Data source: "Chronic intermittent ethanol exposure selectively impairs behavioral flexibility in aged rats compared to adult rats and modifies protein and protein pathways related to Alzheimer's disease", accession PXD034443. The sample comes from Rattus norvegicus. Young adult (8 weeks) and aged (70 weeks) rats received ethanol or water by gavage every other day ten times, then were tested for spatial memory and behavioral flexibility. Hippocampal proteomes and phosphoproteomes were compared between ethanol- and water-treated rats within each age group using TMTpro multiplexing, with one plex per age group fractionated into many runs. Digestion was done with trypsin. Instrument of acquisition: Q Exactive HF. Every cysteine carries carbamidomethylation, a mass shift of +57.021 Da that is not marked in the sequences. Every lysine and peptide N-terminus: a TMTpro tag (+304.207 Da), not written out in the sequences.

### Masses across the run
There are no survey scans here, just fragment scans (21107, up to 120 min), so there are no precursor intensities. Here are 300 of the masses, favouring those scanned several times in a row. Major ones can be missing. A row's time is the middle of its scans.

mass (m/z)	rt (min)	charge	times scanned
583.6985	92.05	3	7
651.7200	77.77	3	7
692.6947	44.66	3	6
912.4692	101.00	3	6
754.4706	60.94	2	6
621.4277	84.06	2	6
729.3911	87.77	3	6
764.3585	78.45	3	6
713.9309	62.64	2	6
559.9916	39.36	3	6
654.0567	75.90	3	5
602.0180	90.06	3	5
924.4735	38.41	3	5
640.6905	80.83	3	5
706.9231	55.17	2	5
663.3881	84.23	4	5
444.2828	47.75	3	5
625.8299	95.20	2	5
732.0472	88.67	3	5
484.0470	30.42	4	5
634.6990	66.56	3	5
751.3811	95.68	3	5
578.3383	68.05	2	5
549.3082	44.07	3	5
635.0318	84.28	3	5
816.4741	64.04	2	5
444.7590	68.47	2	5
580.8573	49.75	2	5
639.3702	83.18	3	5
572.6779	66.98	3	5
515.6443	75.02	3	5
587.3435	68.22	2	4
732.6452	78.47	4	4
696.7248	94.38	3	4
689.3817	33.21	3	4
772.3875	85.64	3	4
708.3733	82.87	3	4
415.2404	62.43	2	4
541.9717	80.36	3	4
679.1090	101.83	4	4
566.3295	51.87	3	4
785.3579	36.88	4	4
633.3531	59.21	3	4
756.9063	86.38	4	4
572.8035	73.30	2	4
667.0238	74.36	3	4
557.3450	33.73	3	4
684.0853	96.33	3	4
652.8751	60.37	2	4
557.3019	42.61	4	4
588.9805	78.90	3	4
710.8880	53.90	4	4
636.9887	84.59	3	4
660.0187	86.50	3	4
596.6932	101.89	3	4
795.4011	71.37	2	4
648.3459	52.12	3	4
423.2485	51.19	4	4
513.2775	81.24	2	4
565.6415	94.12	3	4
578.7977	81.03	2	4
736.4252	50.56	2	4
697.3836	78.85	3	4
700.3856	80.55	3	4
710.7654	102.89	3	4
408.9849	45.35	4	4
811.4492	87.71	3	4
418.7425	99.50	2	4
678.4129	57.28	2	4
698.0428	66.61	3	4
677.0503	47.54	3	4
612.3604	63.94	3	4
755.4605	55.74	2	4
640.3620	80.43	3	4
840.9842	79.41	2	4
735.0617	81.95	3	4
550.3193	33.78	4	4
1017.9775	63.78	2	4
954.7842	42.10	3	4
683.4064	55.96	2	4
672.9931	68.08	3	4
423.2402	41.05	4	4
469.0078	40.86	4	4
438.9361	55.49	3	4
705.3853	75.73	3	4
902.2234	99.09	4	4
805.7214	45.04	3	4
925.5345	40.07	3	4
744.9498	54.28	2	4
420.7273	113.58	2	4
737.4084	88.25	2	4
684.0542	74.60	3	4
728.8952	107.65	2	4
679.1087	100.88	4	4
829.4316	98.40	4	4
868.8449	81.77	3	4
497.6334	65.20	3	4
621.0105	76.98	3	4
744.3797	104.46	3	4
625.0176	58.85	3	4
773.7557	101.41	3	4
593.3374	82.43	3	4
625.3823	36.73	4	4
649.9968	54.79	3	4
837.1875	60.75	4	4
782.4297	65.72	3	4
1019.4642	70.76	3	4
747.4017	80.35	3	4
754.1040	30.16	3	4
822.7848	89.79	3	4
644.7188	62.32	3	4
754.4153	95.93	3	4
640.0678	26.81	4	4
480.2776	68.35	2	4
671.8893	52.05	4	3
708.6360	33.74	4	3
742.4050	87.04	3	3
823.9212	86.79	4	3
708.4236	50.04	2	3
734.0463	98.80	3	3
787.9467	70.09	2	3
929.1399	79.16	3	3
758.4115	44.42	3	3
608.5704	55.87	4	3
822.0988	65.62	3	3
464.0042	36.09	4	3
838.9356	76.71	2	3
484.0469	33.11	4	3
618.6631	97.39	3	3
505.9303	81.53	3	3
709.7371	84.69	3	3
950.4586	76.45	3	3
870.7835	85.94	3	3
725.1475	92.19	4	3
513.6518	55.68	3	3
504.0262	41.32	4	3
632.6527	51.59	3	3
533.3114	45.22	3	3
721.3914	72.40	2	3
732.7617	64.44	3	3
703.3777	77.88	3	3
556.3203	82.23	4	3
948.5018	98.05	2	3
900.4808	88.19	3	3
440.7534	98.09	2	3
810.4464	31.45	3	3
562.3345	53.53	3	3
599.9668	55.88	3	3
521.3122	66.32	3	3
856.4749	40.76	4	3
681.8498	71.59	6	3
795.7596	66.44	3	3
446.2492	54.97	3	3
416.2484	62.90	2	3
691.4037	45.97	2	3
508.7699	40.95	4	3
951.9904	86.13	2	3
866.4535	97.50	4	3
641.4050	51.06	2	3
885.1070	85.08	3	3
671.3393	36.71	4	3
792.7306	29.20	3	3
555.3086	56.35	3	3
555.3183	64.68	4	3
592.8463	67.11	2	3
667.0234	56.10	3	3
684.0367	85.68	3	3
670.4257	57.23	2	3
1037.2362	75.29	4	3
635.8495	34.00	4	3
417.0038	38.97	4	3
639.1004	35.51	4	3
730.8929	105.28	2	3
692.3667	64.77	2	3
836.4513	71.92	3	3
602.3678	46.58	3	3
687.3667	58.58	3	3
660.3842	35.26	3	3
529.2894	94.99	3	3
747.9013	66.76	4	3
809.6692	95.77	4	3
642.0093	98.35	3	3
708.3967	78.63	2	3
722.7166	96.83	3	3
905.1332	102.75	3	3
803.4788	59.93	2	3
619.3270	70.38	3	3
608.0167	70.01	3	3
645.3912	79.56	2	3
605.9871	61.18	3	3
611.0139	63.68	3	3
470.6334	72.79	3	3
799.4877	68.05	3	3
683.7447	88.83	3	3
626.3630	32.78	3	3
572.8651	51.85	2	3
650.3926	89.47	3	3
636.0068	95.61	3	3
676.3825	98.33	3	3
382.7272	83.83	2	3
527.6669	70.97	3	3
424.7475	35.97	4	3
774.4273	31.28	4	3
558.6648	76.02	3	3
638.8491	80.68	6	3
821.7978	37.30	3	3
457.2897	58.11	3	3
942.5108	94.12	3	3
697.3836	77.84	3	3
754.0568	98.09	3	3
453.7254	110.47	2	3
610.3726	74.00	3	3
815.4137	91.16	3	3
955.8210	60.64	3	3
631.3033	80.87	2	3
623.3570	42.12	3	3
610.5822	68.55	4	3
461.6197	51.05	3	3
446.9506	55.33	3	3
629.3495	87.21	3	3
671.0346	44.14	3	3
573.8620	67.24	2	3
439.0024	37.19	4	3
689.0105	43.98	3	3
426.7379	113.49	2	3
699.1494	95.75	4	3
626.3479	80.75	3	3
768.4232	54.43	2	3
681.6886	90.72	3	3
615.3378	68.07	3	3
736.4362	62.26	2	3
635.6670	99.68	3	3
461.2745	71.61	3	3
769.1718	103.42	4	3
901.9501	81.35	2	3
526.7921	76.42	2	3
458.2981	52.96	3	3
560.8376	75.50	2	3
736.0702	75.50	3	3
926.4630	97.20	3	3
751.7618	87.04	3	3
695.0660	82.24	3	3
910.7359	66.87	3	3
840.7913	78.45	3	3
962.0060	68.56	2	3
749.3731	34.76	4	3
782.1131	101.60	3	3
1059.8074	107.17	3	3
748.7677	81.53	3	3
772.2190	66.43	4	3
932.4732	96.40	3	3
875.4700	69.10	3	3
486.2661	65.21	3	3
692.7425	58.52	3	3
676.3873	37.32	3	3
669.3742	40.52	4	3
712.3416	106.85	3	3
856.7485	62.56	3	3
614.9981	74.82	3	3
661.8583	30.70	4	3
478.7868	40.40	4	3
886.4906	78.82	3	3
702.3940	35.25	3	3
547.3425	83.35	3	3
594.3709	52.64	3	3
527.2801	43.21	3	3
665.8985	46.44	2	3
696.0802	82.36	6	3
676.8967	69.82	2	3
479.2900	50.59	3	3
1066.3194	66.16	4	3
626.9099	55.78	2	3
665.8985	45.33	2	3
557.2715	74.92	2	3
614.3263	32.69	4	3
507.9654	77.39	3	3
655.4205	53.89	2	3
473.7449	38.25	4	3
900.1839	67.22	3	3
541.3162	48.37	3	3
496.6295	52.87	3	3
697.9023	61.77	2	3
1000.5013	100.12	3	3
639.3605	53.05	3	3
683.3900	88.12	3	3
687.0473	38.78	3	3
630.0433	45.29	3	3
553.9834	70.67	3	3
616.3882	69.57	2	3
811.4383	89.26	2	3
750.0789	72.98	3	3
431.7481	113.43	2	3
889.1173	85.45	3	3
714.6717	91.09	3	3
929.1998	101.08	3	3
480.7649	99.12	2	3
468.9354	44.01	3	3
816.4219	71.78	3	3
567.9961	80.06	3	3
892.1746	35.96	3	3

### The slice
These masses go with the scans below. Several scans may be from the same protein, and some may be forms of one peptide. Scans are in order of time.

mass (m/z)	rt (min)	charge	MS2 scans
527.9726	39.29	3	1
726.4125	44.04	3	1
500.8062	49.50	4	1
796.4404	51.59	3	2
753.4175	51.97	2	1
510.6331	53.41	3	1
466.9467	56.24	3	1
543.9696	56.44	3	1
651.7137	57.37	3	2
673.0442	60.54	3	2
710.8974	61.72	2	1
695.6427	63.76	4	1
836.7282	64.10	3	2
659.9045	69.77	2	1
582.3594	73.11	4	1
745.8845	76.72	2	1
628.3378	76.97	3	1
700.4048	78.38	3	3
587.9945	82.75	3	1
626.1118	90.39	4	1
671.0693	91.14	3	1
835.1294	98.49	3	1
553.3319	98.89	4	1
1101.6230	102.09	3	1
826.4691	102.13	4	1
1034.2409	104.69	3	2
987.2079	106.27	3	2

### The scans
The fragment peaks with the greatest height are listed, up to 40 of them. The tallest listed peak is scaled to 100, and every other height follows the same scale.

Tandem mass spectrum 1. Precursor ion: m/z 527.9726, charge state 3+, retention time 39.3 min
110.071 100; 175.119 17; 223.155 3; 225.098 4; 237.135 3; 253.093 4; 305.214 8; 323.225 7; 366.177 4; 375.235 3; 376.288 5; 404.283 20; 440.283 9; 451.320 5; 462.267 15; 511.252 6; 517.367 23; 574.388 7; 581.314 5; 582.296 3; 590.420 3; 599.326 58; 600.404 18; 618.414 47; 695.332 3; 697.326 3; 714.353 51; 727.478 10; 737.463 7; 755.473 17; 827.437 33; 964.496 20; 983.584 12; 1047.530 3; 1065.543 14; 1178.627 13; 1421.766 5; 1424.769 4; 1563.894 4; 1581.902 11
Ion assignments:
* 110.071 = immonium H
* 175.119 = y1
* 225.098 = HS internal
* 253.093 = DH internal
* 305.214 = intact tag
* 366.177 = HID internal
* 375.235 = y3
* 376.288 = a1
* 404.283 = b1
* 462.267 = y4
* 517.367 = b2
* 581.314 = y5-H2O
* 582.296 = y5-NH3
* 590.420 = a3
* 599.326 = y5
* 600.404 = b3-H2O
* 618.414 = b3
* 697.326 = y6-NH3
* 714.353 = y6
* 727.478 = a4
* 737.463 = b4-H2O
* 755.473 = b4
* 827.437 = y7
* 964.496 = y8
* 983.584 = b6
* 1047.530 = y9-H2O
* 1065.543 = y9
* 1178.627 = y10
* 1581.902 = parent
Assignment: VLTHIDHSLSR 0.99
Source protein: Methionine--tRNA ligase, cytoplasmic (Mars1, D3Z941)

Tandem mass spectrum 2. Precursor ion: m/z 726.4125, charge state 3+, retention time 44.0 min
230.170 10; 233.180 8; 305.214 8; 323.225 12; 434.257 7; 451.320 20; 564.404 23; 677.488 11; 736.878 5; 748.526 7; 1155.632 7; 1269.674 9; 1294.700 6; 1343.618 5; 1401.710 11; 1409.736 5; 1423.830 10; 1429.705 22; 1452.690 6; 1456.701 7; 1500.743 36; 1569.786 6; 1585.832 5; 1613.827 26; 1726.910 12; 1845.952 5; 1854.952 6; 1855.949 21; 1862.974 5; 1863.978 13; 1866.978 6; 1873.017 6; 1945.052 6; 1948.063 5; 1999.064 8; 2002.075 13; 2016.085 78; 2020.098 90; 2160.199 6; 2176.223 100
Ion assignments:
* 305.214 = intact tag
* 451.320 = y1
* 564.404 = y2
* 677.488 = y3
* 748.526 = y4
* 1155.632 = b4
* 1269.674 = b5
* 1401.710 = a6
* 1429.705 = b6
* 1500.743 = b7
* 1585.832 = a8
* 1613.827 = b8
* 1726.910 = b9
Assignment: CKEENCAILK 0.99
Source protein: Thimet oligopeptidase (Thop1, P24155)

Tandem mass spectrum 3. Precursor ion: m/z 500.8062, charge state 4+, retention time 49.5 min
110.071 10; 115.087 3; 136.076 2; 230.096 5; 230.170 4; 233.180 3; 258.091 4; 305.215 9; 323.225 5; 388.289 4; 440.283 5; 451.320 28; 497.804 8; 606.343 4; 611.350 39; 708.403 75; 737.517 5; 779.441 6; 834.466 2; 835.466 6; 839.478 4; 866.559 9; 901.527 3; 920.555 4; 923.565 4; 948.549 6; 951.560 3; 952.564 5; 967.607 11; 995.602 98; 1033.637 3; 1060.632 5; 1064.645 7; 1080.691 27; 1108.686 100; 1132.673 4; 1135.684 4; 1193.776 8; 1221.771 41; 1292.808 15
Ion assignments:
* 230.096 = PC-CO internal
* 258.091 = PC internal
* 305.215 = intact tag
* 451.320 = y1
* 611.350 = y2
* 708.403 = y3
* 737.517 = b1
* 779.441 = y4
* 866.559 = b2
* 967.607 = a3
* 995.602 = b3
* 1080.691 = a4
* 1108.686 = b4
* 1193.776 = a5
* 1221.771 = b5
* 1292.808 = b6
Assignment: KEEIIAPCK 0.99
Source protein: Rho-associated protein kinase 2 (Rock2, Q62868)

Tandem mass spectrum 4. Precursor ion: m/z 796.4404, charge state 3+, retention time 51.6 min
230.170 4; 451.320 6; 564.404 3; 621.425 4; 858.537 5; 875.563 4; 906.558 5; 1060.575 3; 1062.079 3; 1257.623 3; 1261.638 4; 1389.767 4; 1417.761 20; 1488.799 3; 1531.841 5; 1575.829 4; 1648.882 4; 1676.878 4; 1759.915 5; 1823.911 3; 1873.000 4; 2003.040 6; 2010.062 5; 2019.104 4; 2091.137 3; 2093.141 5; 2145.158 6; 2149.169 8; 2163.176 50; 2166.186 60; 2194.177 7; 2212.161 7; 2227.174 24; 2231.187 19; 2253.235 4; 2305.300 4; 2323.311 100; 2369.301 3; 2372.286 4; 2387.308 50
Ion assignments:
* 451.320 = y1
* 564.404 = y2
* 858.537 = b5-NH3
* 875.563 = b5
* 906.558 = y6-CH4SO
* 1389.767 = a11
* 1417.761 = b11
* 1488.799 = b12
* 1575.829 = b13
* 1648.882 = a14
* 1676.878 = b14
* 1759.915 = b15-CH4SO
* 1823.911 = b15
* 1873.000 = b16-CH4SO
* 2387.308 = parent
Assignment: TSILRPGGSEDASTM[Oxidation]LK 0.90
Source protein: Thimet oligopeptidase (Thop1, P24155)

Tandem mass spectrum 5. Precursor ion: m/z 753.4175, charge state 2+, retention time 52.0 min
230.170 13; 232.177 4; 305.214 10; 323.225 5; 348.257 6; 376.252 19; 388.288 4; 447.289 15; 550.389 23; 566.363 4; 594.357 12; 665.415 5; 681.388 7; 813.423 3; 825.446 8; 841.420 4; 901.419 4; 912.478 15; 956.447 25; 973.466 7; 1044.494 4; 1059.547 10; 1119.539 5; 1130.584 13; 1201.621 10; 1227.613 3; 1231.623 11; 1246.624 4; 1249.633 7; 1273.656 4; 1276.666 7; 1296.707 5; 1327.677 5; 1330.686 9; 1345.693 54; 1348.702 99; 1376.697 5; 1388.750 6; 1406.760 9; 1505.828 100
Ion assignments:
* 305.214 = intact tag
* 348.257 = a1
* 376.252 = b1
* 447.289 = b2
* 550.389 = y2
* 566.363 = a3
* 594.357 = b3
* 665.415 = y3
* 681.388 = b4
* 813.423 = a5
* 825.446 = y4
* 841.420 = b5
* 912.478 = y5
* 956.447 = b6
* 1059.547 = y6
* 1130.584 = y7
* 1388.750 = b7
* 1505.828 = parent
Assignment: AAFSCDKV 0.99
Source protein: Glyceraldehyde-3-phosphate dehydrogenase (Gapdh, P04797)

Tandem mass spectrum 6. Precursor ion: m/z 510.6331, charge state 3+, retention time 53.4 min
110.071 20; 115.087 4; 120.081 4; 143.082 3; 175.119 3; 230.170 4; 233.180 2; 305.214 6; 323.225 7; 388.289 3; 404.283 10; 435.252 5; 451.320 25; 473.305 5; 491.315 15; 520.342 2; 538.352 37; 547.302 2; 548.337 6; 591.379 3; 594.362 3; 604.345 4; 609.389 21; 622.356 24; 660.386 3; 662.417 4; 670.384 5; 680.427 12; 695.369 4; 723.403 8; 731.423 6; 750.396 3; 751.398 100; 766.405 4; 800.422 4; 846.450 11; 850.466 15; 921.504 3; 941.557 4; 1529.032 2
Ion assignments:
* 115.087 = AA-CO internal
* 143.082 = AA internal
* 305.214 = intact tag
* 404.283 = b1
* 451.320 = y1
* 473.305 = b2-H2O
* 491.315 = b2
* 520.342 = y2-H2O
* 538.352 = y2
* 591.379 = y3-H2O
* 594.362 = a3
* 604.345 = b3-H2O
* 609.389 = y3
* 622.356 = b3
* 662.417 = y4-H2O
* 680.427 = y4
* 723.403 = a4
* 751.398 = b4
* 850.466 = b5
* 921.504 = b6
Assignment: VSMEVAASK 0.99
Source protein: 1-acylglycerol-3-phosphate O-acyltransferase 3 (Predicted), isoform CRA_b (Agpat3, A6JK33)

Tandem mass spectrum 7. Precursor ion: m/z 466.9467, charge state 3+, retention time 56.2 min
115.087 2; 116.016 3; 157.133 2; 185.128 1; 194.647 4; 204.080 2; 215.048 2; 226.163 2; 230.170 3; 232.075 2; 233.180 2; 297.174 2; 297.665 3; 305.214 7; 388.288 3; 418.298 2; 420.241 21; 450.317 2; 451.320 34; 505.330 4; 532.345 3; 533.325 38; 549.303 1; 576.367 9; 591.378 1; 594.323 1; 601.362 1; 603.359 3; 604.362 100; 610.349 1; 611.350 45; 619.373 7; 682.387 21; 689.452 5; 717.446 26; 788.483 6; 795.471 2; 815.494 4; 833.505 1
Ion assignments:
* 157.133 = LA-CO internal
* 185.128 = LA internal
* 204.080 = AC-CO internal
* 226.163 = y1++
* 232.075 = AC internal
* 297.665 = y2-NH3++
* 305.214 = intact tag
* 420.241 = b1
* 451.320 = y1
* 505.330 = a2
* 533.325 = b2
* 576.367 = a3
* 594.323 = y2-NH3
* 604.362 = b3
* 611.350 = y2
* 682.387 = y3
* 689.452 = a4
* 717.446 = b4
* 788.483 = b5
* 795.471 = y4
Assignment: DLALACK 0.99
Source protein: Hsc70-interacting protein (St13, P50503)

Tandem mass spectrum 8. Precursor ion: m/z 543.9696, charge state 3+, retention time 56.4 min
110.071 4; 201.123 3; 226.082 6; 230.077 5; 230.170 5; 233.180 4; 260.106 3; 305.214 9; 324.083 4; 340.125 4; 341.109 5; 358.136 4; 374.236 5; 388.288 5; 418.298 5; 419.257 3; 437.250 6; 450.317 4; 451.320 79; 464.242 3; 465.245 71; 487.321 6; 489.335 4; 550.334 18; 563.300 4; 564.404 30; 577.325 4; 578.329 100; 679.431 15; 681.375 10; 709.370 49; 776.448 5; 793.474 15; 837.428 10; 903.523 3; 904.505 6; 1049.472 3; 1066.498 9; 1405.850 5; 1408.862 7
Ion assignments:
* 230.077 = ND internal
* 260.106 = MQ internal
* 305.214 = intact tag
* 358.136 = QND internal
* 437.250 = a1
* 451.320 = y1
* 465.245 = b1
* 550.334 = a2
* 564.404 = y2
* 578.329 = b2
* 679.431 = y3
* 681.375 = a3
* 709.370 = b3
* 776.448 = y4-NH3
* 793.474 = y4
* 837.428 = b4
* 903.523 = y5-H2O
* 904.505 = y5-NH3
* 1049.472 = b6-NH3
* 1066.498 = b6
Assignment: CLMQNDLK 0.99
Source protein: Rho-associated protein kinase 2 (Rock2, Q62868)

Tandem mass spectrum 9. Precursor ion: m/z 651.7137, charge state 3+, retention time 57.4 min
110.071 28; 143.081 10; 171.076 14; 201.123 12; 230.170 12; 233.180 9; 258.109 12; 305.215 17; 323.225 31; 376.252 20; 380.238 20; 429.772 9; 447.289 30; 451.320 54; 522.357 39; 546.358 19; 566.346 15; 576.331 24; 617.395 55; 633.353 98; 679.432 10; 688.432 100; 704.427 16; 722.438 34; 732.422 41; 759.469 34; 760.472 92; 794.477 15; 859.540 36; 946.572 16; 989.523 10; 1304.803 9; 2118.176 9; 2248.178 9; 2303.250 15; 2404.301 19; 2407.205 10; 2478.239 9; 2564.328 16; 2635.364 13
Ion assignments:
* 143.081 = AA internal
* 305.215 = intact tag
* 376.252 = b1
* 447.289 = b2
* 451.320 = y1
* 522.357 = y2
* 546.358 = b3
* 617.395 = b4
* 633.353 = y11++
* 688.432 = b5
* 704.427 = y4-H2O
* 722.438 = y4
* 759.469 = b6
Assignment: AAVAAAVSGSAAAEAK 0.99
Source protein: Attractin (Atrn, Q99J86)

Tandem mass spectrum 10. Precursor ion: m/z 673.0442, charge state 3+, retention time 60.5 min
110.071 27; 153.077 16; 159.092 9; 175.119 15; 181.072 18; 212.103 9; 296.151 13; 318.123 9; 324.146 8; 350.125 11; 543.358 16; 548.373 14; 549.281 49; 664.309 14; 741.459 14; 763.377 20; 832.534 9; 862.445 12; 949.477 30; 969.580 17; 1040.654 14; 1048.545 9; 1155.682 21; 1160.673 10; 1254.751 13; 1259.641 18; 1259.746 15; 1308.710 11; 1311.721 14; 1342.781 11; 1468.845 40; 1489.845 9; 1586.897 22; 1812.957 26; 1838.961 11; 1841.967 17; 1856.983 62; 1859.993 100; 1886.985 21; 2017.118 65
Ion assignments:
* 175.119 = y1
* 318.123 = y2-NH3
* 324.146 = y5-NH3++
* 543.358 = b2-NH3
* 549.281 = y4
* 664.309 = y5
* 741.459 = b4-NH3
* 763.377 = y6
* 862.445 = y7
* 949.477 = y8
* 969.580 = b6
* 1048.545 = y9
* 1155.682 = b8
* 1254.751 = b9
* 1259.641 = y11
* 1468.845 = b11
* 2017.118 = parent
Assignment: RVPTPNVSVVDLTCR 0.99
Source protein: Glyceraldehyde-3-phosphate dehydrogenase (Gapdh, P04797) (or a close relative)

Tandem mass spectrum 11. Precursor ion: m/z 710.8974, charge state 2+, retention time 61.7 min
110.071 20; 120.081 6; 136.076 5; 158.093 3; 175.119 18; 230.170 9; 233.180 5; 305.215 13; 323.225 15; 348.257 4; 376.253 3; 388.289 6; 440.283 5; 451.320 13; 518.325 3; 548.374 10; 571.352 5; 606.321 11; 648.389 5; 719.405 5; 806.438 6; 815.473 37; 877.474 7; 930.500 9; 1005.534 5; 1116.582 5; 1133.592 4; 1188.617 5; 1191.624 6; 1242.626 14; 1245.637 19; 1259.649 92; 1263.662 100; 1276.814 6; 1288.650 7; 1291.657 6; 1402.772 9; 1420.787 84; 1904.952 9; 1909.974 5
Ion assignments:
* 158.093 = y1-NH3
* 175.119 = y1
* 305.215 = intact tag
* 606.321 = b2
* 719.405 = b3
* 806.438 = b4
* 815.473 = y7
* 877.474 = b5
* 930.500 = y8
* 1005.534 = b6
* 1133.592 = b7
* 1420.787 = parent
Assignment: WDLSAQQIR 0.99
Source protein: Thimet oligopeptidase (Thop1, P24155)

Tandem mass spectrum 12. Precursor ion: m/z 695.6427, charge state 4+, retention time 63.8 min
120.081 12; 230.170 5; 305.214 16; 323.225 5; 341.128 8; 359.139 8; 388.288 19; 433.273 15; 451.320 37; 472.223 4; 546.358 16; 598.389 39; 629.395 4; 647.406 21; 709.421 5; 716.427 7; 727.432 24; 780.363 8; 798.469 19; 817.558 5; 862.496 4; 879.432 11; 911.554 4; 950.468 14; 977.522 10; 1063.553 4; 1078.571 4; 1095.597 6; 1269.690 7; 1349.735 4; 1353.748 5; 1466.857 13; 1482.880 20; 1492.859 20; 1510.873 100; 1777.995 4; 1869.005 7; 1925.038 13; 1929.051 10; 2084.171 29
Ion assignments:
* 120.081 = immonium F
* 305.214 = intact tag
* 341.128 = PTC-H2O internal
* 359.139 = PTC internal
* 433.273 = b1
* 451.320 = y1
* 472.223 = PTCL internal
* 546.358 = b2
* 598.389 = y2
* 629.395 = b3-H2O
* 647.406 = b3
* 709.421 = y3-H2O
* 716.427 = b4-H2O
* 727.432 = y3
* 798.469 = y4
* 862.496 = b5
* 911.554 = y5
* 977.522 = b6
* 1078.571 = b7
* 1269.690 = y8
* 1482.880 = a8
* 1492.859 = b8-H2O
* 1510.873 = b8
* 1869.005 = b11
Assignment: QLTSQDTKPTCLAEFK 0.99
Source protein: Protein-tyrosine kinase 2-beta (Ptk2b, P70600)

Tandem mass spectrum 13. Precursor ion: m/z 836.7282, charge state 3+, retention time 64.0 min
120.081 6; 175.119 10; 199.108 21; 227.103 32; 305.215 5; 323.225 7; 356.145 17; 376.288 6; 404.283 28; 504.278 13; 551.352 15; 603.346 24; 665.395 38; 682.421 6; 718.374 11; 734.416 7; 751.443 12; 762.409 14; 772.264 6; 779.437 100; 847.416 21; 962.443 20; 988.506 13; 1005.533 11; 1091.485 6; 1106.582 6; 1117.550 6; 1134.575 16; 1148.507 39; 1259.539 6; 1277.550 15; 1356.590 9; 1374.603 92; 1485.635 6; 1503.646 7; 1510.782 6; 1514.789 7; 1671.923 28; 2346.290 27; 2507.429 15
Ion assignments:
* 120.081 = immonium F
* 175.119 = y1
* 199.108 = PE-CO internal
* 227.103 = PE internal
* 305.215 = intact tag
* 356.145 = PEE internal
* 376.288 = a1
* 404.283 = b1
* 504.278 = y4
* 551.352 = b2
* 603.346 = y5
* 665.395 = b3
* 718.374 = y6
* 751.443 = a4
* 762.409 = b4-NH3
* 779.437 = b4
* 847.416 = y7
* 962.443 = y8
* 988.506 = b6-NH3
* 1005.533 = b6
* 1091.485 = y9
* 1106.582 = a7
* 1117.550 = b7-NH3
* 1134.575 = b7
* 1148.507 = y10
* 1259.539 = y11-H2O
* 1277.550 = y11
* 1356.590 = y12-H2O
* 1374.603 = y12
* 1485.635 = y13-H2O
* 1503.646 = y13
Assignment: VFNNPEEPEGEDEDVSLER 0.99
Source protein: ATP-binding cassette, subfamily A (ABC1), member 8a (Abca8a, D3ZCF8)

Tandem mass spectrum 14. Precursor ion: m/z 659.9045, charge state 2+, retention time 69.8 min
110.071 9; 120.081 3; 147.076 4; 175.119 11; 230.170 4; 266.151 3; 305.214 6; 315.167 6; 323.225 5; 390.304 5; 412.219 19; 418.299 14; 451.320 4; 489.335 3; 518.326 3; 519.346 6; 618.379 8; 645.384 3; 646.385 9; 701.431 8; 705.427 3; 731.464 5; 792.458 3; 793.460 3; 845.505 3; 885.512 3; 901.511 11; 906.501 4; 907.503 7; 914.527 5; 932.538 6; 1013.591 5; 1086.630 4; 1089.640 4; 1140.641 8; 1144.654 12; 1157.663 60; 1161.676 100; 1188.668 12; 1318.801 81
Ion assignments:
* 175.119 = y1
* 305.214 = intact tag
* 390.304 = a1
* 418.299 = b1
* 489.335 = b2
* 618.379 = b3
* 701.431 = y6
* 731.464 = b4
* 845.505 = b5
* 901.511 = y8
* 914.527 = b6-H2O
* 932.538 = b6
* 1013.591 = b7-H2O
* 1318.801 = parent
Assignment: IAELNSVIR 0.99
Source protein: Janus kinase and microtubule-interacting protein 1 (Jakmip1, Q3SWS9)

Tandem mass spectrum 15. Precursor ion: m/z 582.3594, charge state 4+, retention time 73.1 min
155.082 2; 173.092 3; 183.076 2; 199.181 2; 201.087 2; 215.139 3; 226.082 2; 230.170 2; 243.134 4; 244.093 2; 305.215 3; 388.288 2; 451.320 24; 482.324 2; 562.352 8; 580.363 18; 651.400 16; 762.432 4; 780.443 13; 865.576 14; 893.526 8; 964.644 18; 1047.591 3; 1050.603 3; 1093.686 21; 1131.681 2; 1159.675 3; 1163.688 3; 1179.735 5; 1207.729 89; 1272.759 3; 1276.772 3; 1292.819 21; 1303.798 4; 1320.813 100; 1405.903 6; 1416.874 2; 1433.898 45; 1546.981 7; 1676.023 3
Ion assignments:
* 173.092 = EA-CO internal
* 183.076 = EA-H2O internal
* 201.087 = EA internal
* 215.139 = LE-CO internal
* 226.082 = EN-H2O internal
* 243.134 = LE internal
* 244.093 = EN internal
* 305.215 = intact tag
* 451.320 = y1
* 562.352 = y2-H2O
* 580.363 = y2
* 651.400 = y3
* 762.432 = y4-H2O
* 780.443 = y4
* 865.576 = b2
* 893.526 = y5
* 964.644 = b3
* 1093.686 = b4
* 1179.735 = a5
* 1207.729 = b5
* 1292.819 = a6
* 1303.798 = b6-NH3
* 1320.813 = b6
* 1405.903 = a7
* 1416.874 = b7-NH3
* 1433.898 = b7
* 1546.981 = b8
* 1676.023 = b9
Assignment: QKVENLLLEAEK 0.99
Source protein: Rho-associated protein kinase 2 (Rock2, Q62868)

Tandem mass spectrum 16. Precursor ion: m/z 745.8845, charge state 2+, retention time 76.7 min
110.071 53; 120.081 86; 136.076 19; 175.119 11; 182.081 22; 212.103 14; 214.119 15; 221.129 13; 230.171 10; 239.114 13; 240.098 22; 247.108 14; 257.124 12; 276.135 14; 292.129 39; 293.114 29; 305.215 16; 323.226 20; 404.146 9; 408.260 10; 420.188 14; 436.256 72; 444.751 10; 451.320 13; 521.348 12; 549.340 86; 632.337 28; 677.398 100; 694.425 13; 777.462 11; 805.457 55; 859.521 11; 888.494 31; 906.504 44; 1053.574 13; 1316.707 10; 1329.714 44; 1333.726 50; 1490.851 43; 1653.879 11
Ion assignments:
* 120.081 = immonium F
* 136.076 = immonium Y
* 182.081 = y1
* 257.124 = QQ internal
* 276.135 = FQ internal
* 292.129 = y2-H2O
* 293.114 = y2-NH3
* 305.215 = intact tag
* 408.260 = a1
* 420.188 = y3-H2O
* 436.256 = b1
* 521.348 = a2
* 549.340 = b2
* 677.398 = b3
* 777.462 = a4
* 805.457 = b4
* 888.494 = b5-H2O
* 906.504 = b5
* 1053.574 = b6
Assignment: MIQQTFQQY 0.99
Source protein: Protein-tyrosine kinase 2-beta (Ptk2b, P70600)

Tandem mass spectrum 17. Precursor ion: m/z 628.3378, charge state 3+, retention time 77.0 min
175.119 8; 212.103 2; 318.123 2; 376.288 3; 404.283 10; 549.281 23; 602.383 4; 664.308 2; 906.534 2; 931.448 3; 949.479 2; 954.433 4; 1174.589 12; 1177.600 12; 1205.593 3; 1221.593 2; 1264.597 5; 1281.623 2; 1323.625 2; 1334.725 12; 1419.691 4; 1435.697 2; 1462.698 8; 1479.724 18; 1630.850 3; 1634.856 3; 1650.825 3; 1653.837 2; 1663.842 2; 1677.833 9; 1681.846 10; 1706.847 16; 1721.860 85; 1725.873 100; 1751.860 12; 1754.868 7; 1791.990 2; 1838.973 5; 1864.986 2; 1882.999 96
Ion assignments: no ion series assigned
Assignment: no confident match

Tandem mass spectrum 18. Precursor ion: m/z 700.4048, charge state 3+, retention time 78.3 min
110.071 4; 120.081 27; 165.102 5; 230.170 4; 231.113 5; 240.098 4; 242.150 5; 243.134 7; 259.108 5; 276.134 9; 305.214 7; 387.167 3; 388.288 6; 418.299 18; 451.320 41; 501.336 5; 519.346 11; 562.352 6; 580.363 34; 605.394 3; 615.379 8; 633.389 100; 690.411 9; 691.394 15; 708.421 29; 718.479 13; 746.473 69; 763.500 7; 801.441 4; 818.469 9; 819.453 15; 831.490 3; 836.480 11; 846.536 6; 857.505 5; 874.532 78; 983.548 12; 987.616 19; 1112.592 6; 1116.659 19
Ion assignments:
* 120.081 = immonium F
* 242.150 = IQ internal
* 243.134 = IE internal
* 276.134 = FQ internal
* 305.214 = intact tag
* 418.299 = b1
* 451.320 = y1
* 501.336 = b2-H2O
* 519.346 = b2
* 562.352 = y2-H2O
* 580.363 = y2
* 605.394 = a3
* 615.379 = b3-H2O
* 633.389 = b3
* 690.411 = y3-H2O
* 691.394 = y3-NH3
* 708.421 = y3
* 718.479 = a4
* 746.473 = b4
* 818.469 = y4-H2O
* 819.453 = y4-NH3
* 836.480 = y4
* 846.536 = a5
* 857.505 = b5-NH3
* 874.532 = b5
* 983.548 = y5
* 987.616 = b6
* 1112.592 = y6
* 1116.659 = b7
Assignment: LTNIQIEFQQEK 0.99
Source protein: Janus kinase and microtubule-interacting protein 1 (Jakmip1, Q3SWS9)

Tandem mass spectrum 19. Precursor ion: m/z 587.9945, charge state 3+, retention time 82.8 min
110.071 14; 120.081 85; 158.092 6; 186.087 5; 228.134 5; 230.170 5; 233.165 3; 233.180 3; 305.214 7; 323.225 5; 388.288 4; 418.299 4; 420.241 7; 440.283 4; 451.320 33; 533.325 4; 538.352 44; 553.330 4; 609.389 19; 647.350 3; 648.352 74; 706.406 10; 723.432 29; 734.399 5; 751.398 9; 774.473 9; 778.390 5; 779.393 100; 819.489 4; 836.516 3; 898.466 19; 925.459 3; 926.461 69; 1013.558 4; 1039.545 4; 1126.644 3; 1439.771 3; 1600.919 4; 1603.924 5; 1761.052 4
Ion assignments:
* 120.081 = immonium F
* 158.092 = NA-CO internal
* 186.087 = NA internal
* 228.134 = IN internal
* 305.214 = intact tag
* 420.241 = b1
* 451.320 = y1
* 533.325 = b2
* 538.352 = y2
* 609.389 = y3
* 648.352 = b3
* 706.406 = y4-NH3
* 723.432 = y4
* 751.398 = a4
* 779.393 = b4
* 819.489 = y5-NH3
* 836.516 = y5
* 898.466 = a5
* 926.461 = b5
* 1039.545 = b6
Assignment: DLDMFINASK 0.99
Source protein: Attractin (Atrn, Q99J86)

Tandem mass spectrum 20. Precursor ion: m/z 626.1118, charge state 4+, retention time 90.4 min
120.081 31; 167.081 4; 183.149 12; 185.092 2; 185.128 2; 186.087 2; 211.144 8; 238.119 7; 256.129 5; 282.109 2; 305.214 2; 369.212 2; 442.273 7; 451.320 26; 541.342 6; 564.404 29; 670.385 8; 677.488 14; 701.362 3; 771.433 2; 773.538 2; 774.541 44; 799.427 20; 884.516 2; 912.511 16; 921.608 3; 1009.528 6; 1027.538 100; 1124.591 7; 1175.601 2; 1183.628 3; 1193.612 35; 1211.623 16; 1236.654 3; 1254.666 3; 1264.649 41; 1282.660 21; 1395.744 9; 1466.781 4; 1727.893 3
Ion assignments:
* 120.081 = immonium F
* 167.081 = PS-H2O internal
* 183.149 = PL-CO internal
* 185.092 = PS internal
* 185.128 = AL internal
* 186.087 = AN internal
* 211.144 = PL internal
* 238.119 = PSA-H2O internal
* 256.129 = PSA internal
* 305.214 = intact tag
* 369.212 = PSAL internal
* 442.273 = b1
* 451.320 = y1
* 541.342 = b2
* 564.404 = y2
* 670.385 = b3
* 677.488 = y3
* 771.433 = a4
* 774.541 = y4
* 799.427 = b4
* 884.516 = a5
* 912.511 = b5
* 921.608 = y5
* 1009.528 = b6-H2O
* 1027.538 = b6
* 1124.591 = b7
* 1183.628 = a8
* 1193.612 = b8-H2O
* 1211.623 = b8
* 1254.666 = a9
* 1264.649 = b9-H2O
* 1282.660 = b9
* 1395.744 = b10
* 1466.781 = b11
* 1727.893 = b13
Assignment: HVEELDPSALANFPLLK 0.99
Source protein: Glutathione S-transferase alpha-3 (Gsta3, P04904)

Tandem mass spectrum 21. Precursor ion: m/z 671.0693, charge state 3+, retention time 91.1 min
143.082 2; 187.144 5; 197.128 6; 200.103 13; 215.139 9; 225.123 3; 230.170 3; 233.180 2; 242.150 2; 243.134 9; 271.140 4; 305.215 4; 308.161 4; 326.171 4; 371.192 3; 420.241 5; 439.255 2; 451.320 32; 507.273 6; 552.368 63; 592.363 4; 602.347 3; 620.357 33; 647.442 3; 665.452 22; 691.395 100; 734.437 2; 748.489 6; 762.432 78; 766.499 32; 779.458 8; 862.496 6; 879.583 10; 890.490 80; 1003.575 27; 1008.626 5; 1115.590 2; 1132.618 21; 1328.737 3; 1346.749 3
Ion assignments:
* 143.082 = AA internal
* 187.144 = IT-CO internal
* 197.128 = IT-H2O internal
* 200.103 = AQ internal
* 215.139 = IT internal
* 225.123 = LE-H2O internal
* 242.150 = QL internal
* 243.134 = LE internal
* 271.140 = AAQ internal
* 305.215 = intact tag
* 371.192 = QLE internal
* 420.241 = b1
* 451.320 = y1
* 507.273 = b2
* 552.368 = y2
* 592.363 = a3
* 602.347 = b3-H2O
* 620.357 = b3
* 647.442 = y3-H2O
* 665.452 = y3
* 691.395 = b4
* 734.437 = a5
* 748.489 = y4-H2O
* 762.432 = b5
* 766.499 = y4
* 862.496 = a6
* 879.583 = y5
* 890.490 = b6
* 1003.575 = b7
* 1008.626 = y6
* 1115.590 = b8-NH3
* 1132.618 = b8
* 1328.737 = b10-H2O
* 1346.749 = b10
Assignment: DSLAAQLEITLTK 0.99
Source protein: Rho-associated protein kinase 2 (Rock2, Q62868)

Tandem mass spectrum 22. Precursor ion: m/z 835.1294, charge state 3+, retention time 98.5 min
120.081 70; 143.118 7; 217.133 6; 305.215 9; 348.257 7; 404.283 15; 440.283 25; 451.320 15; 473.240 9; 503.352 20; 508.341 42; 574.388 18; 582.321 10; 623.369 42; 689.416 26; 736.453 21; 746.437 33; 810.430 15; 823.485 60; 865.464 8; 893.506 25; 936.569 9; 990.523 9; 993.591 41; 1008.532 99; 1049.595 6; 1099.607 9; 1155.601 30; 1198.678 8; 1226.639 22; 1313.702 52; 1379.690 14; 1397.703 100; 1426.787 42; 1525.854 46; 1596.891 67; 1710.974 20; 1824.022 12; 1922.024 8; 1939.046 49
Ion assignments:
* 120.081 = immonium F
* 305.215 = intact tag
* 404.283 = b1
* 451.320 = y1
* 503.352 = b2
* 508.341 = y2
* 574.388 = b3
* 623.369 = y3
* 689.416 = b4
* 736.453 = y4
* 746.437 = b5
* 823.485 = y5
* 893.506 = b6
* 936.569 = y6
* 990.523 = b7-H2O
* 993.591 = y7
* 1008.532 = b7
* 1155.601 = b8
* 1226.639 = b9
* 1379.690 = b11-H2O
* 1397.703 = b11
Assignment: VVADGFDFANGIGISLDGK 0.99
Source protein: Serum paraoxonase/arylesterase 1 (Pon1, P55159)

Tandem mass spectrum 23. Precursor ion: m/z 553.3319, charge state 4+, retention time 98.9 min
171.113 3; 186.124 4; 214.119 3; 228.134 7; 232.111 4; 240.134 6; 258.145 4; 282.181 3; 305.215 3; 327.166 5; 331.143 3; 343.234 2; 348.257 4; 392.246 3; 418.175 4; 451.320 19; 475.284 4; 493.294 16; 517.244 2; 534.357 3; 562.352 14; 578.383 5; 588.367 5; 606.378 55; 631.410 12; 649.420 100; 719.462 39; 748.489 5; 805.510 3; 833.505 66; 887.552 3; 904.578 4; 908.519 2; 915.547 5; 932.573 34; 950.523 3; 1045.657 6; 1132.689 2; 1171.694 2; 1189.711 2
Ion assignments:
* 171.113 = GL internal
* 186.124 = NV-CO internal
* 214.119 = NV internal
* 228.134 = LN internal
* 240.134 = LSG-H2O internal
* 258.145 = LSG internal
* 305.215 = intact tag
* 331.143 = GLC internal
* 392.246 = b1
* 418.175 = SGLC internal
* 451.320 = y1
* 475.284 = b2-H2O
* 493.294 = b2
* 534.357 = y2-H2O
* 578.383 = a3
* 588.367 = b3-H2O
* 606.378 = b3
* 631.410 = y3-H2O
* 649.420 = y3
* 719.462 = b4
* 748.489 = y4
* 805.510 = a5
* 833.505 = b5
* 904.578 = a6
* 908.519 = y5
* 915.547 = b6-NH3
* 932.573 = b6
* 1045.657 = b7
* 1132.689 = b8
* 1171.694 = b9-H2O
* 1189.711 = b9
Assignment: STLLNVLSGLCVPTK 0.99
Source protein: ATP-binding cassette, subfamily A (ABC1), member 8a (Abca8a, D3ZCF8)

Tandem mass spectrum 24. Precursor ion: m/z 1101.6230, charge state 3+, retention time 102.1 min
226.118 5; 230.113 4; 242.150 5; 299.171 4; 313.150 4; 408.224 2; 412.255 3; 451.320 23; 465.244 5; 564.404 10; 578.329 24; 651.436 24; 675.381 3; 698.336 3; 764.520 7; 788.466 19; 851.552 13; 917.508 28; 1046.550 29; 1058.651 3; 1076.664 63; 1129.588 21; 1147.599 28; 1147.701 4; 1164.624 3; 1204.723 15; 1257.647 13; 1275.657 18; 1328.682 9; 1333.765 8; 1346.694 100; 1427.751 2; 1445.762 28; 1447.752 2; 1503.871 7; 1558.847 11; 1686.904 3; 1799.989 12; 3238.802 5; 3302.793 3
Ion assignments:
* 226.118 = PQ internal
* 230.113 = TQ internal
* 242.150 = LQ internal
* 299.171 = QAV internal
* 313.150 = PQS internal
* 412.255 = QAVL internal
* 451.320 = y1
* 465.244 = b1
* 564.404 = y2
* 578.329 = b2
* 651.436 = y3
* 675.381 = b3
* 698.336 = PLEETQ internal
* 764.520 = y4
* 788.466 = b4
* 851.552 = y5
* 917.508 = b5
* 1046.550 = b6
* 1058.651 = y7-H2O
* 1076.664 = y7
* 1129.588 = b7-H2O
* 1147.599 = b7
* 1147.701 = y8
* 1204.723 = y9
* 1257.647 = b8-H2O
* 1275.657 = b8
* 1328.682 = b9-H2O
* 1333.765 = y10
* 1346.694 = b9
* 1427.751 = b10-H2O
* 1445.762 = b10
* 1503.871 = y12
* 1558.847 = b11
* 1686.904 = b12
* 1799.989 = b13
Assignment: CLPLEETQAVLQLGIEGAPQSLSIK 0.99
Source protein: Protein-tyrosine kinase 2-beta (Ptk2b, P70600)

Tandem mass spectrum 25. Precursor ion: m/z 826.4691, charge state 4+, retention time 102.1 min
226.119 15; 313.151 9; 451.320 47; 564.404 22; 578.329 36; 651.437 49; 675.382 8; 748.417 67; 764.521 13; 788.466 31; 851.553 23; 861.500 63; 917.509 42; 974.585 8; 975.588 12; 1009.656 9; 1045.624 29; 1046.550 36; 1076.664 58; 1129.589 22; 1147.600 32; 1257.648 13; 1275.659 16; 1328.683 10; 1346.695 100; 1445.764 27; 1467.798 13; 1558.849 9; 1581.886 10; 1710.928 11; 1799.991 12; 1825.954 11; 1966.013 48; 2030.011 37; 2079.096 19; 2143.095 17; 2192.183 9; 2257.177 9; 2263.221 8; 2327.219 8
Same neutral mass as scan 24, at another charge and at about the same time. Shared peaks include that scan's b11, b13, y1, y2, y3, y4, y5 and y7.
Ion assignments:
* 226.119 = PQ internal
* 313.151 = PQS internal
* 451.320 = y1
* 564.404 = y2
* 578.329 = b2
* 651.437 = y3
* 675.382 = b3
* 764.521 = y4
* 788.466 = b4
* 851.553 = y5
* 917.509 = b5
* 1046.550 = b6
* 1076.664 = y7
* 1129.589 = b7-H2O
* 1147.600 = b7
* 1257.648 = b8-H2O
* 1275.659 = b8
* 1328.683 = b9-H2O
* 1346.695 = b9
* 1445.764 = b10
* 1558.849 = b11
* 1799.991 = b13
Assignment: CLPLEETQAVLQLGIEGAPQSLSIK 0.99
Source protein: Protein-tyrosine kinase 2-beta (Ptk2b, P70600)
Apparently also in the isolation window: SLQDIIAILGM[Oxidation]DELSEEDKLTVSR [z=4] - b4 748.417, b5 861.500, b6 974.585, b7 1045.624, y10 1467.798

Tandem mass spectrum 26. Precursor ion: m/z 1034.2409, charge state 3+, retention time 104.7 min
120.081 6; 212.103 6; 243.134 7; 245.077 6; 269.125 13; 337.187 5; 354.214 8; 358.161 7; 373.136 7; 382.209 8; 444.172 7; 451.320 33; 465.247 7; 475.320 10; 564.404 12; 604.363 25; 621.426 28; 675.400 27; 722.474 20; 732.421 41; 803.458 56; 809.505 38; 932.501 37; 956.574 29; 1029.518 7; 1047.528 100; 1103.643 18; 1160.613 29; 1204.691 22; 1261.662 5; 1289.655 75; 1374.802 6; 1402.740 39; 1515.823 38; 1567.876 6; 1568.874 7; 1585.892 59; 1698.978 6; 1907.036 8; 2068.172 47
Ion assignments:
* 120.081 = immonium F
* 212.103 = PN internal
* 243.134 = IE internal
* 245.077 = ED internal
* 269.125 = PNG internal
* 358.161 = EDL internal
* 373.136 = GAED internal
* 382.209 = LPNG internal
* 451.320 = y1
* 475.320 = b2
* 564.404 = y2
* 604.363 = b3
* 621.426 = y3
* 675.400 = b4
* 722.474 = y4
* 732.421 = b5
* 803.458 = b6
* 809.505 = y5
* 932.501 = b7
* 956.574 = y6
* 1029.518 = b8-H2O
* 1047.528 = b8
* 1103.643 = y7
* 1160.613 = b9
* 1204.691 = y8
* 1261.662 = a10
* 1289.655 = b10
* 1374.802 = y10
* 1402.740 = b11
* 1515.823 = b12
* 1567.876 = y12-H2O
* 1568.874 = y12-NH3
* 1585.892 = y12
* 1698.978 = y13
Assignment: GIEAGAEDLEILPNGLTFFSTGLK 0.99
Source protein: Serum paraoxonase/arylesterase 1 (Pon1, P55159)

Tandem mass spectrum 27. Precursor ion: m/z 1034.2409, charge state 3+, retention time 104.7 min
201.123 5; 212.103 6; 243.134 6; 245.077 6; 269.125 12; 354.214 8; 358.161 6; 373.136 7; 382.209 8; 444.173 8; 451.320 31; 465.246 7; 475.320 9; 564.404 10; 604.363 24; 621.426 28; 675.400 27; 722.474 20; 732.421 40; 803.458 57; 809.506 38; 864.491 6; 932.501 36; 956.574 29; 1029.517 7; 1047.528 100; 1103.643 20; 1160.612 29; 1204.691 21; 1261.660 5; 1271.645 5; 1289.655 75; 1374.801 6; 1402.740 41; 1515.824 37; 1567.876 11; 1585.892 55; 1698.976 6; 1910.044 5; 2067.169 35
The same precursor as scan 26 and at about the same time. Recurring here: scan 26's y4, y5, y6, y7, y8, y10, y12 and y13.
Ion assignments:
* 212.103 = PN internal
* 243.134 = IE internal
* 245.077 = ED internal
* 269.125 = PNG internal
* 358.161 = EDL internal
* 373.136 = GAED internal
* 382.209 = LPNG internal
* 451.320 = y1
* 475.320 = b2
* 564.404 = y2
* 604.363 = b3
* 621.426 = y3
* 675.400 = b4
* 722.474 = y4
* 732.421 = b5
* 803.458 = b6
* 809.506 = y5
* 932.501 = b7
* 956.574 = y6
* 1029.517 = b8-H2O
* 1047.528 = b8
* 1103.643 = y7
* 1160.612 = b9
* 1204.691 = y8
* 1261.660 = a10
* 1271.645 = b10-H2O
* 1289.655 = b10
* 1374.801 = y10
* 1402.740 = b11
* 1515.824 = b12
* 1567.876 = y12-H2O
* 1585.892 = y12
* 1698.976 = y13
Assignment: GIEAGAEDLEILPNGLTFFSTGLK 0.99
Source protein: Serum paraoxonase/arylesterase 1 (Pon1, P55159)

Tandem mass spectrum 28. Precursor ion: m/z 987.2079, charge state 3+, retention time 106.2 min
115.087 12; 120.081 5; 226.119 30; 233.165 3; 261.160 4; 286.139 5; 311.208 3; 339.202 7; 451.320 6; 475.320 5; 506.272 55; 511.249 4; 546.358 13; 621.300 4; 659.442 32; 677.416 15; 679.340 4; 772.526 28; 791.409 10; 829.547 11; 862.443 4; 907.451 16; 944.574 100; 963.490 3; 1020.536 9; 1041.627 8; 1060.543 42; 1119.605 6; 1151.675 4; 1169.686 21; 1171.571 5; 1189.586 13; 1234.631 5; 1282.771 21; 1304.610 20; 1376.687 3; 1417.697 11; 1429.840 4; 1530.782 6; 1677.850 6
Ion assignments:
* 120.081 = immonium F
* 226.119 = PQ internal
* 233.165 = IF-CO internal
* 261.160 = IF internal
* 286.139 = LGD internal
* 339.202 = PQI internal
* 475.320 = b2
* 506.272 = y4
* 546.358 = b3
* 621.300 = y5
* 659.442 = b4
* 772.526 = b5
* 791.409 = y7
* 829.547 = b6
* 862.443 = y8
* 944.574 = b7
* 963.490 = y9
* 1041.627 = b8
* 1060.543 = y10
* 1151.675 = b9-H2O
* 1169.686 = b9
* 1171.571 = y11-H2O
* 1189.586 = y11
* 1234.631 = y23-NH3++
* 1282.771 = b10
* 1304.610 = y12
* 1417.697 = y13
* 1429.840 = b11
* 1530.782 = y14
* 1677.850 = y15
Assignment: GIAILGDPQIFLLDEPTAGLDPFSR 0.99
Source protein: ATP-binding cassette, subfamily A (ABC1), member 8a (Abca8a, D3ZCF8)

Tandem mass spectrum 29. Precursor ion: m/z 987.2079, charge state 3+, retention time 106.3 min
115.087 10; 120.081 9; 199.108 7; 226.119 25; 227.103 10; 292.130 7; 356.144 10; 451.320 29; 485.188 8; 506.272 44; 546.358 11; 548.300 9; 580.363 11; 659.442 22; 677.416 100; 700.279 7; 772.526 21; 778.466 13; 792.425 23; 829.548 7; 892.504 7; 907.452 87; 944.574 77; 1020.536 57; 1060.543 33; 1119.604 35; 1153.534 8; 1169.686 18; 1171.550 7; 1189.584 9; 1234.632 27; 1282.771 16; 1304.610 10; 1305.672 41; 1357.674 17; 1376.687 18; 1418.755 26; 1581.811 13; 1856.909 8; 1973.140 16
Same precursor as scan 28 and at about the same time. Shared peaks include that scan's b6, b7, b9, b10, y4, y10, y11 and y12.
Ion assignments:
* 120.081 = immonium F
* 506.272 = y4
* 546.358 = b3
* 659.442 = b4
* 772.526 = b5
* 829.548 = b6
* 944.574 = b7
* 1060.543 = y10
* 1169.686 = b9
* 1189.584 = y11
* 1234.632 = y23-NH3++
* 1282.771 = b10
* 1304.610 = y12
Assignment: GIAILGDPQIFLLDEPTAGLDPFSR 0.90
Source protein: ATP-binding cassette, subfamily A (ABC1), member 8a (Abca8a, D3ZCF8)

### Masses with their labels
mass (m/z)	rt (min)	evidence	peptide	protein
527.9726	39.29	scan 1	VLTHIDHSLSR	Mars1
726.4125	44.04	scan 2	CKEENCAILK	Thop1
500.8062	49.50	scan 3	KEEIIAPCK	Rock2
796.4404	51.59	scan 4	TSILRPGGSEDASTM[Oxidation]LK	Thop1
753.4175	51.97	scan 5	AAFSCDKV	Gapdh
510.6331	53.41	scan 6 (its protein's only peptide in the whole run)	VSMEVAASK	Agpat3 (rests on one peptide)
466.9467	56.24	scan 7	DLALACK	St13
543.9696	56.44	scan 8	CLMQNDLK	Rock2
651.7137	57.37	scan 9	AAVAAAVSGSAAAEAK	Atrn
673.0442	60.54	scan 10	RVPTPNVSVVDLTCR	Gapdh (or a close relative)
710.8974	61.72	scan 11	WDLSAQQIR	Thop1
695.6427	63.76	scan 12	QLTSQDTKPTCLAEFK	Ptk2b
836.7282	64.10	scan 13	VFNNPEEPEGEDEDVSLER	Abca8a
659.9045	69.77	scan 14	IAELNSVIR	Jakmip1
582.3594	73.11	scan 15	QKVENLLLEAEK	Rock2
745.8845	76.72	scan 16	MIQQTFQQY	Ptk2b
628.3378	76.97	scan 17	unknown	-
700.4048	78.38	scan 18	LTNIQIEFQQEK	Jakmip1
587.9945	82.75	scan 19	DLDMFINASK	Atrn
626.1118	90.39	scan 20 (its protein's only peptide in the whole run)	HVEELDPSALANFPLLK	Gsta3 (rests on one peptide)
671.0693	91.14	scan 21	DSLAAQLEITLTK	Rock2
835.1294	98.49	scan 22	VVADGFDFANGIGISLDGK	Pon1
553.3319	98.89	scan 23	STLLNVLSGLCVPTK	Abca8a
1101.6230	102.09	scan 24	CLPLEETQAVLQLGIEGAPQSLSIK	Ptk2b
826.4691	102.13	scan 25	CLPLEETQAVLQLGIEGAPQSLSIK	Ptk2b
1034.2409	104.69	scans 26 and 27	GIEAGAEDLEILPNGLTFFSTGLK	Pon1
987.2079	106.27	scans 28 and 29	GIAILGDPQIFLLDEPTAGLDPFSR	Abca8a

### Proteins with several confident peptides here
- Scans 2, 4 and 11: 3 peptides of Thimet oligopeptidase (Thop1, P24155). These scans cover residues 26-34, 248-257 and 643-659 of its 687 residues.
- Scans 3, 8, 15 and 21: 4 peptides of Rho-associated protein kinase 2 (Rock2, Q62868). These scans cover residues 748-759, 804-811, 909-921 and 1308-1316 of its 1388 residues.
- Scans 5 and 10: 2 peptides of Glyceraldehyde-3-phosphate dehydrogenase (Gapdh, P04797). These scans cover residues 19-26 and 232-246 of its 333 residues. 1 of the peptides could also come from a close relative.
- Scans 9 and 19: 2 peptides of Attractin (Atrn, Q99J86). These scans cover residues 87-102 and 1195-1204 of its 1432 residues.
- Scans 12, 16, 24 and 25: 3 peptides of Protein-tyrosine kinase 2-beta (Ptk2b, P70600). These scans cover residues 230-238, 288-303 and 310-334 of its 1009 residues.
- Scans 13, 23, 28 and 29: 3 peptides of ATP-binding cassette, subfamily A (ABC1), member 8a (Abca8a, D3ZCF8). These scans cover residues 529-543, 632-656 and 1247-1265 of its 1624 residues.
- Scans 14 and 18: 2 peptides of Janus kinase and microtubule-interacting protein 1 (Jakmip1, Q3SWS9). These scans cover residues 30-41 and 294-302 of its 626 residues.
- Scans 22, 26 and 27: 2 peptides of Serum paraoxonase/arylesterase 1 (Pon1, P55159). These scans cover residues 47-70 and 215-233 of its 355 residues.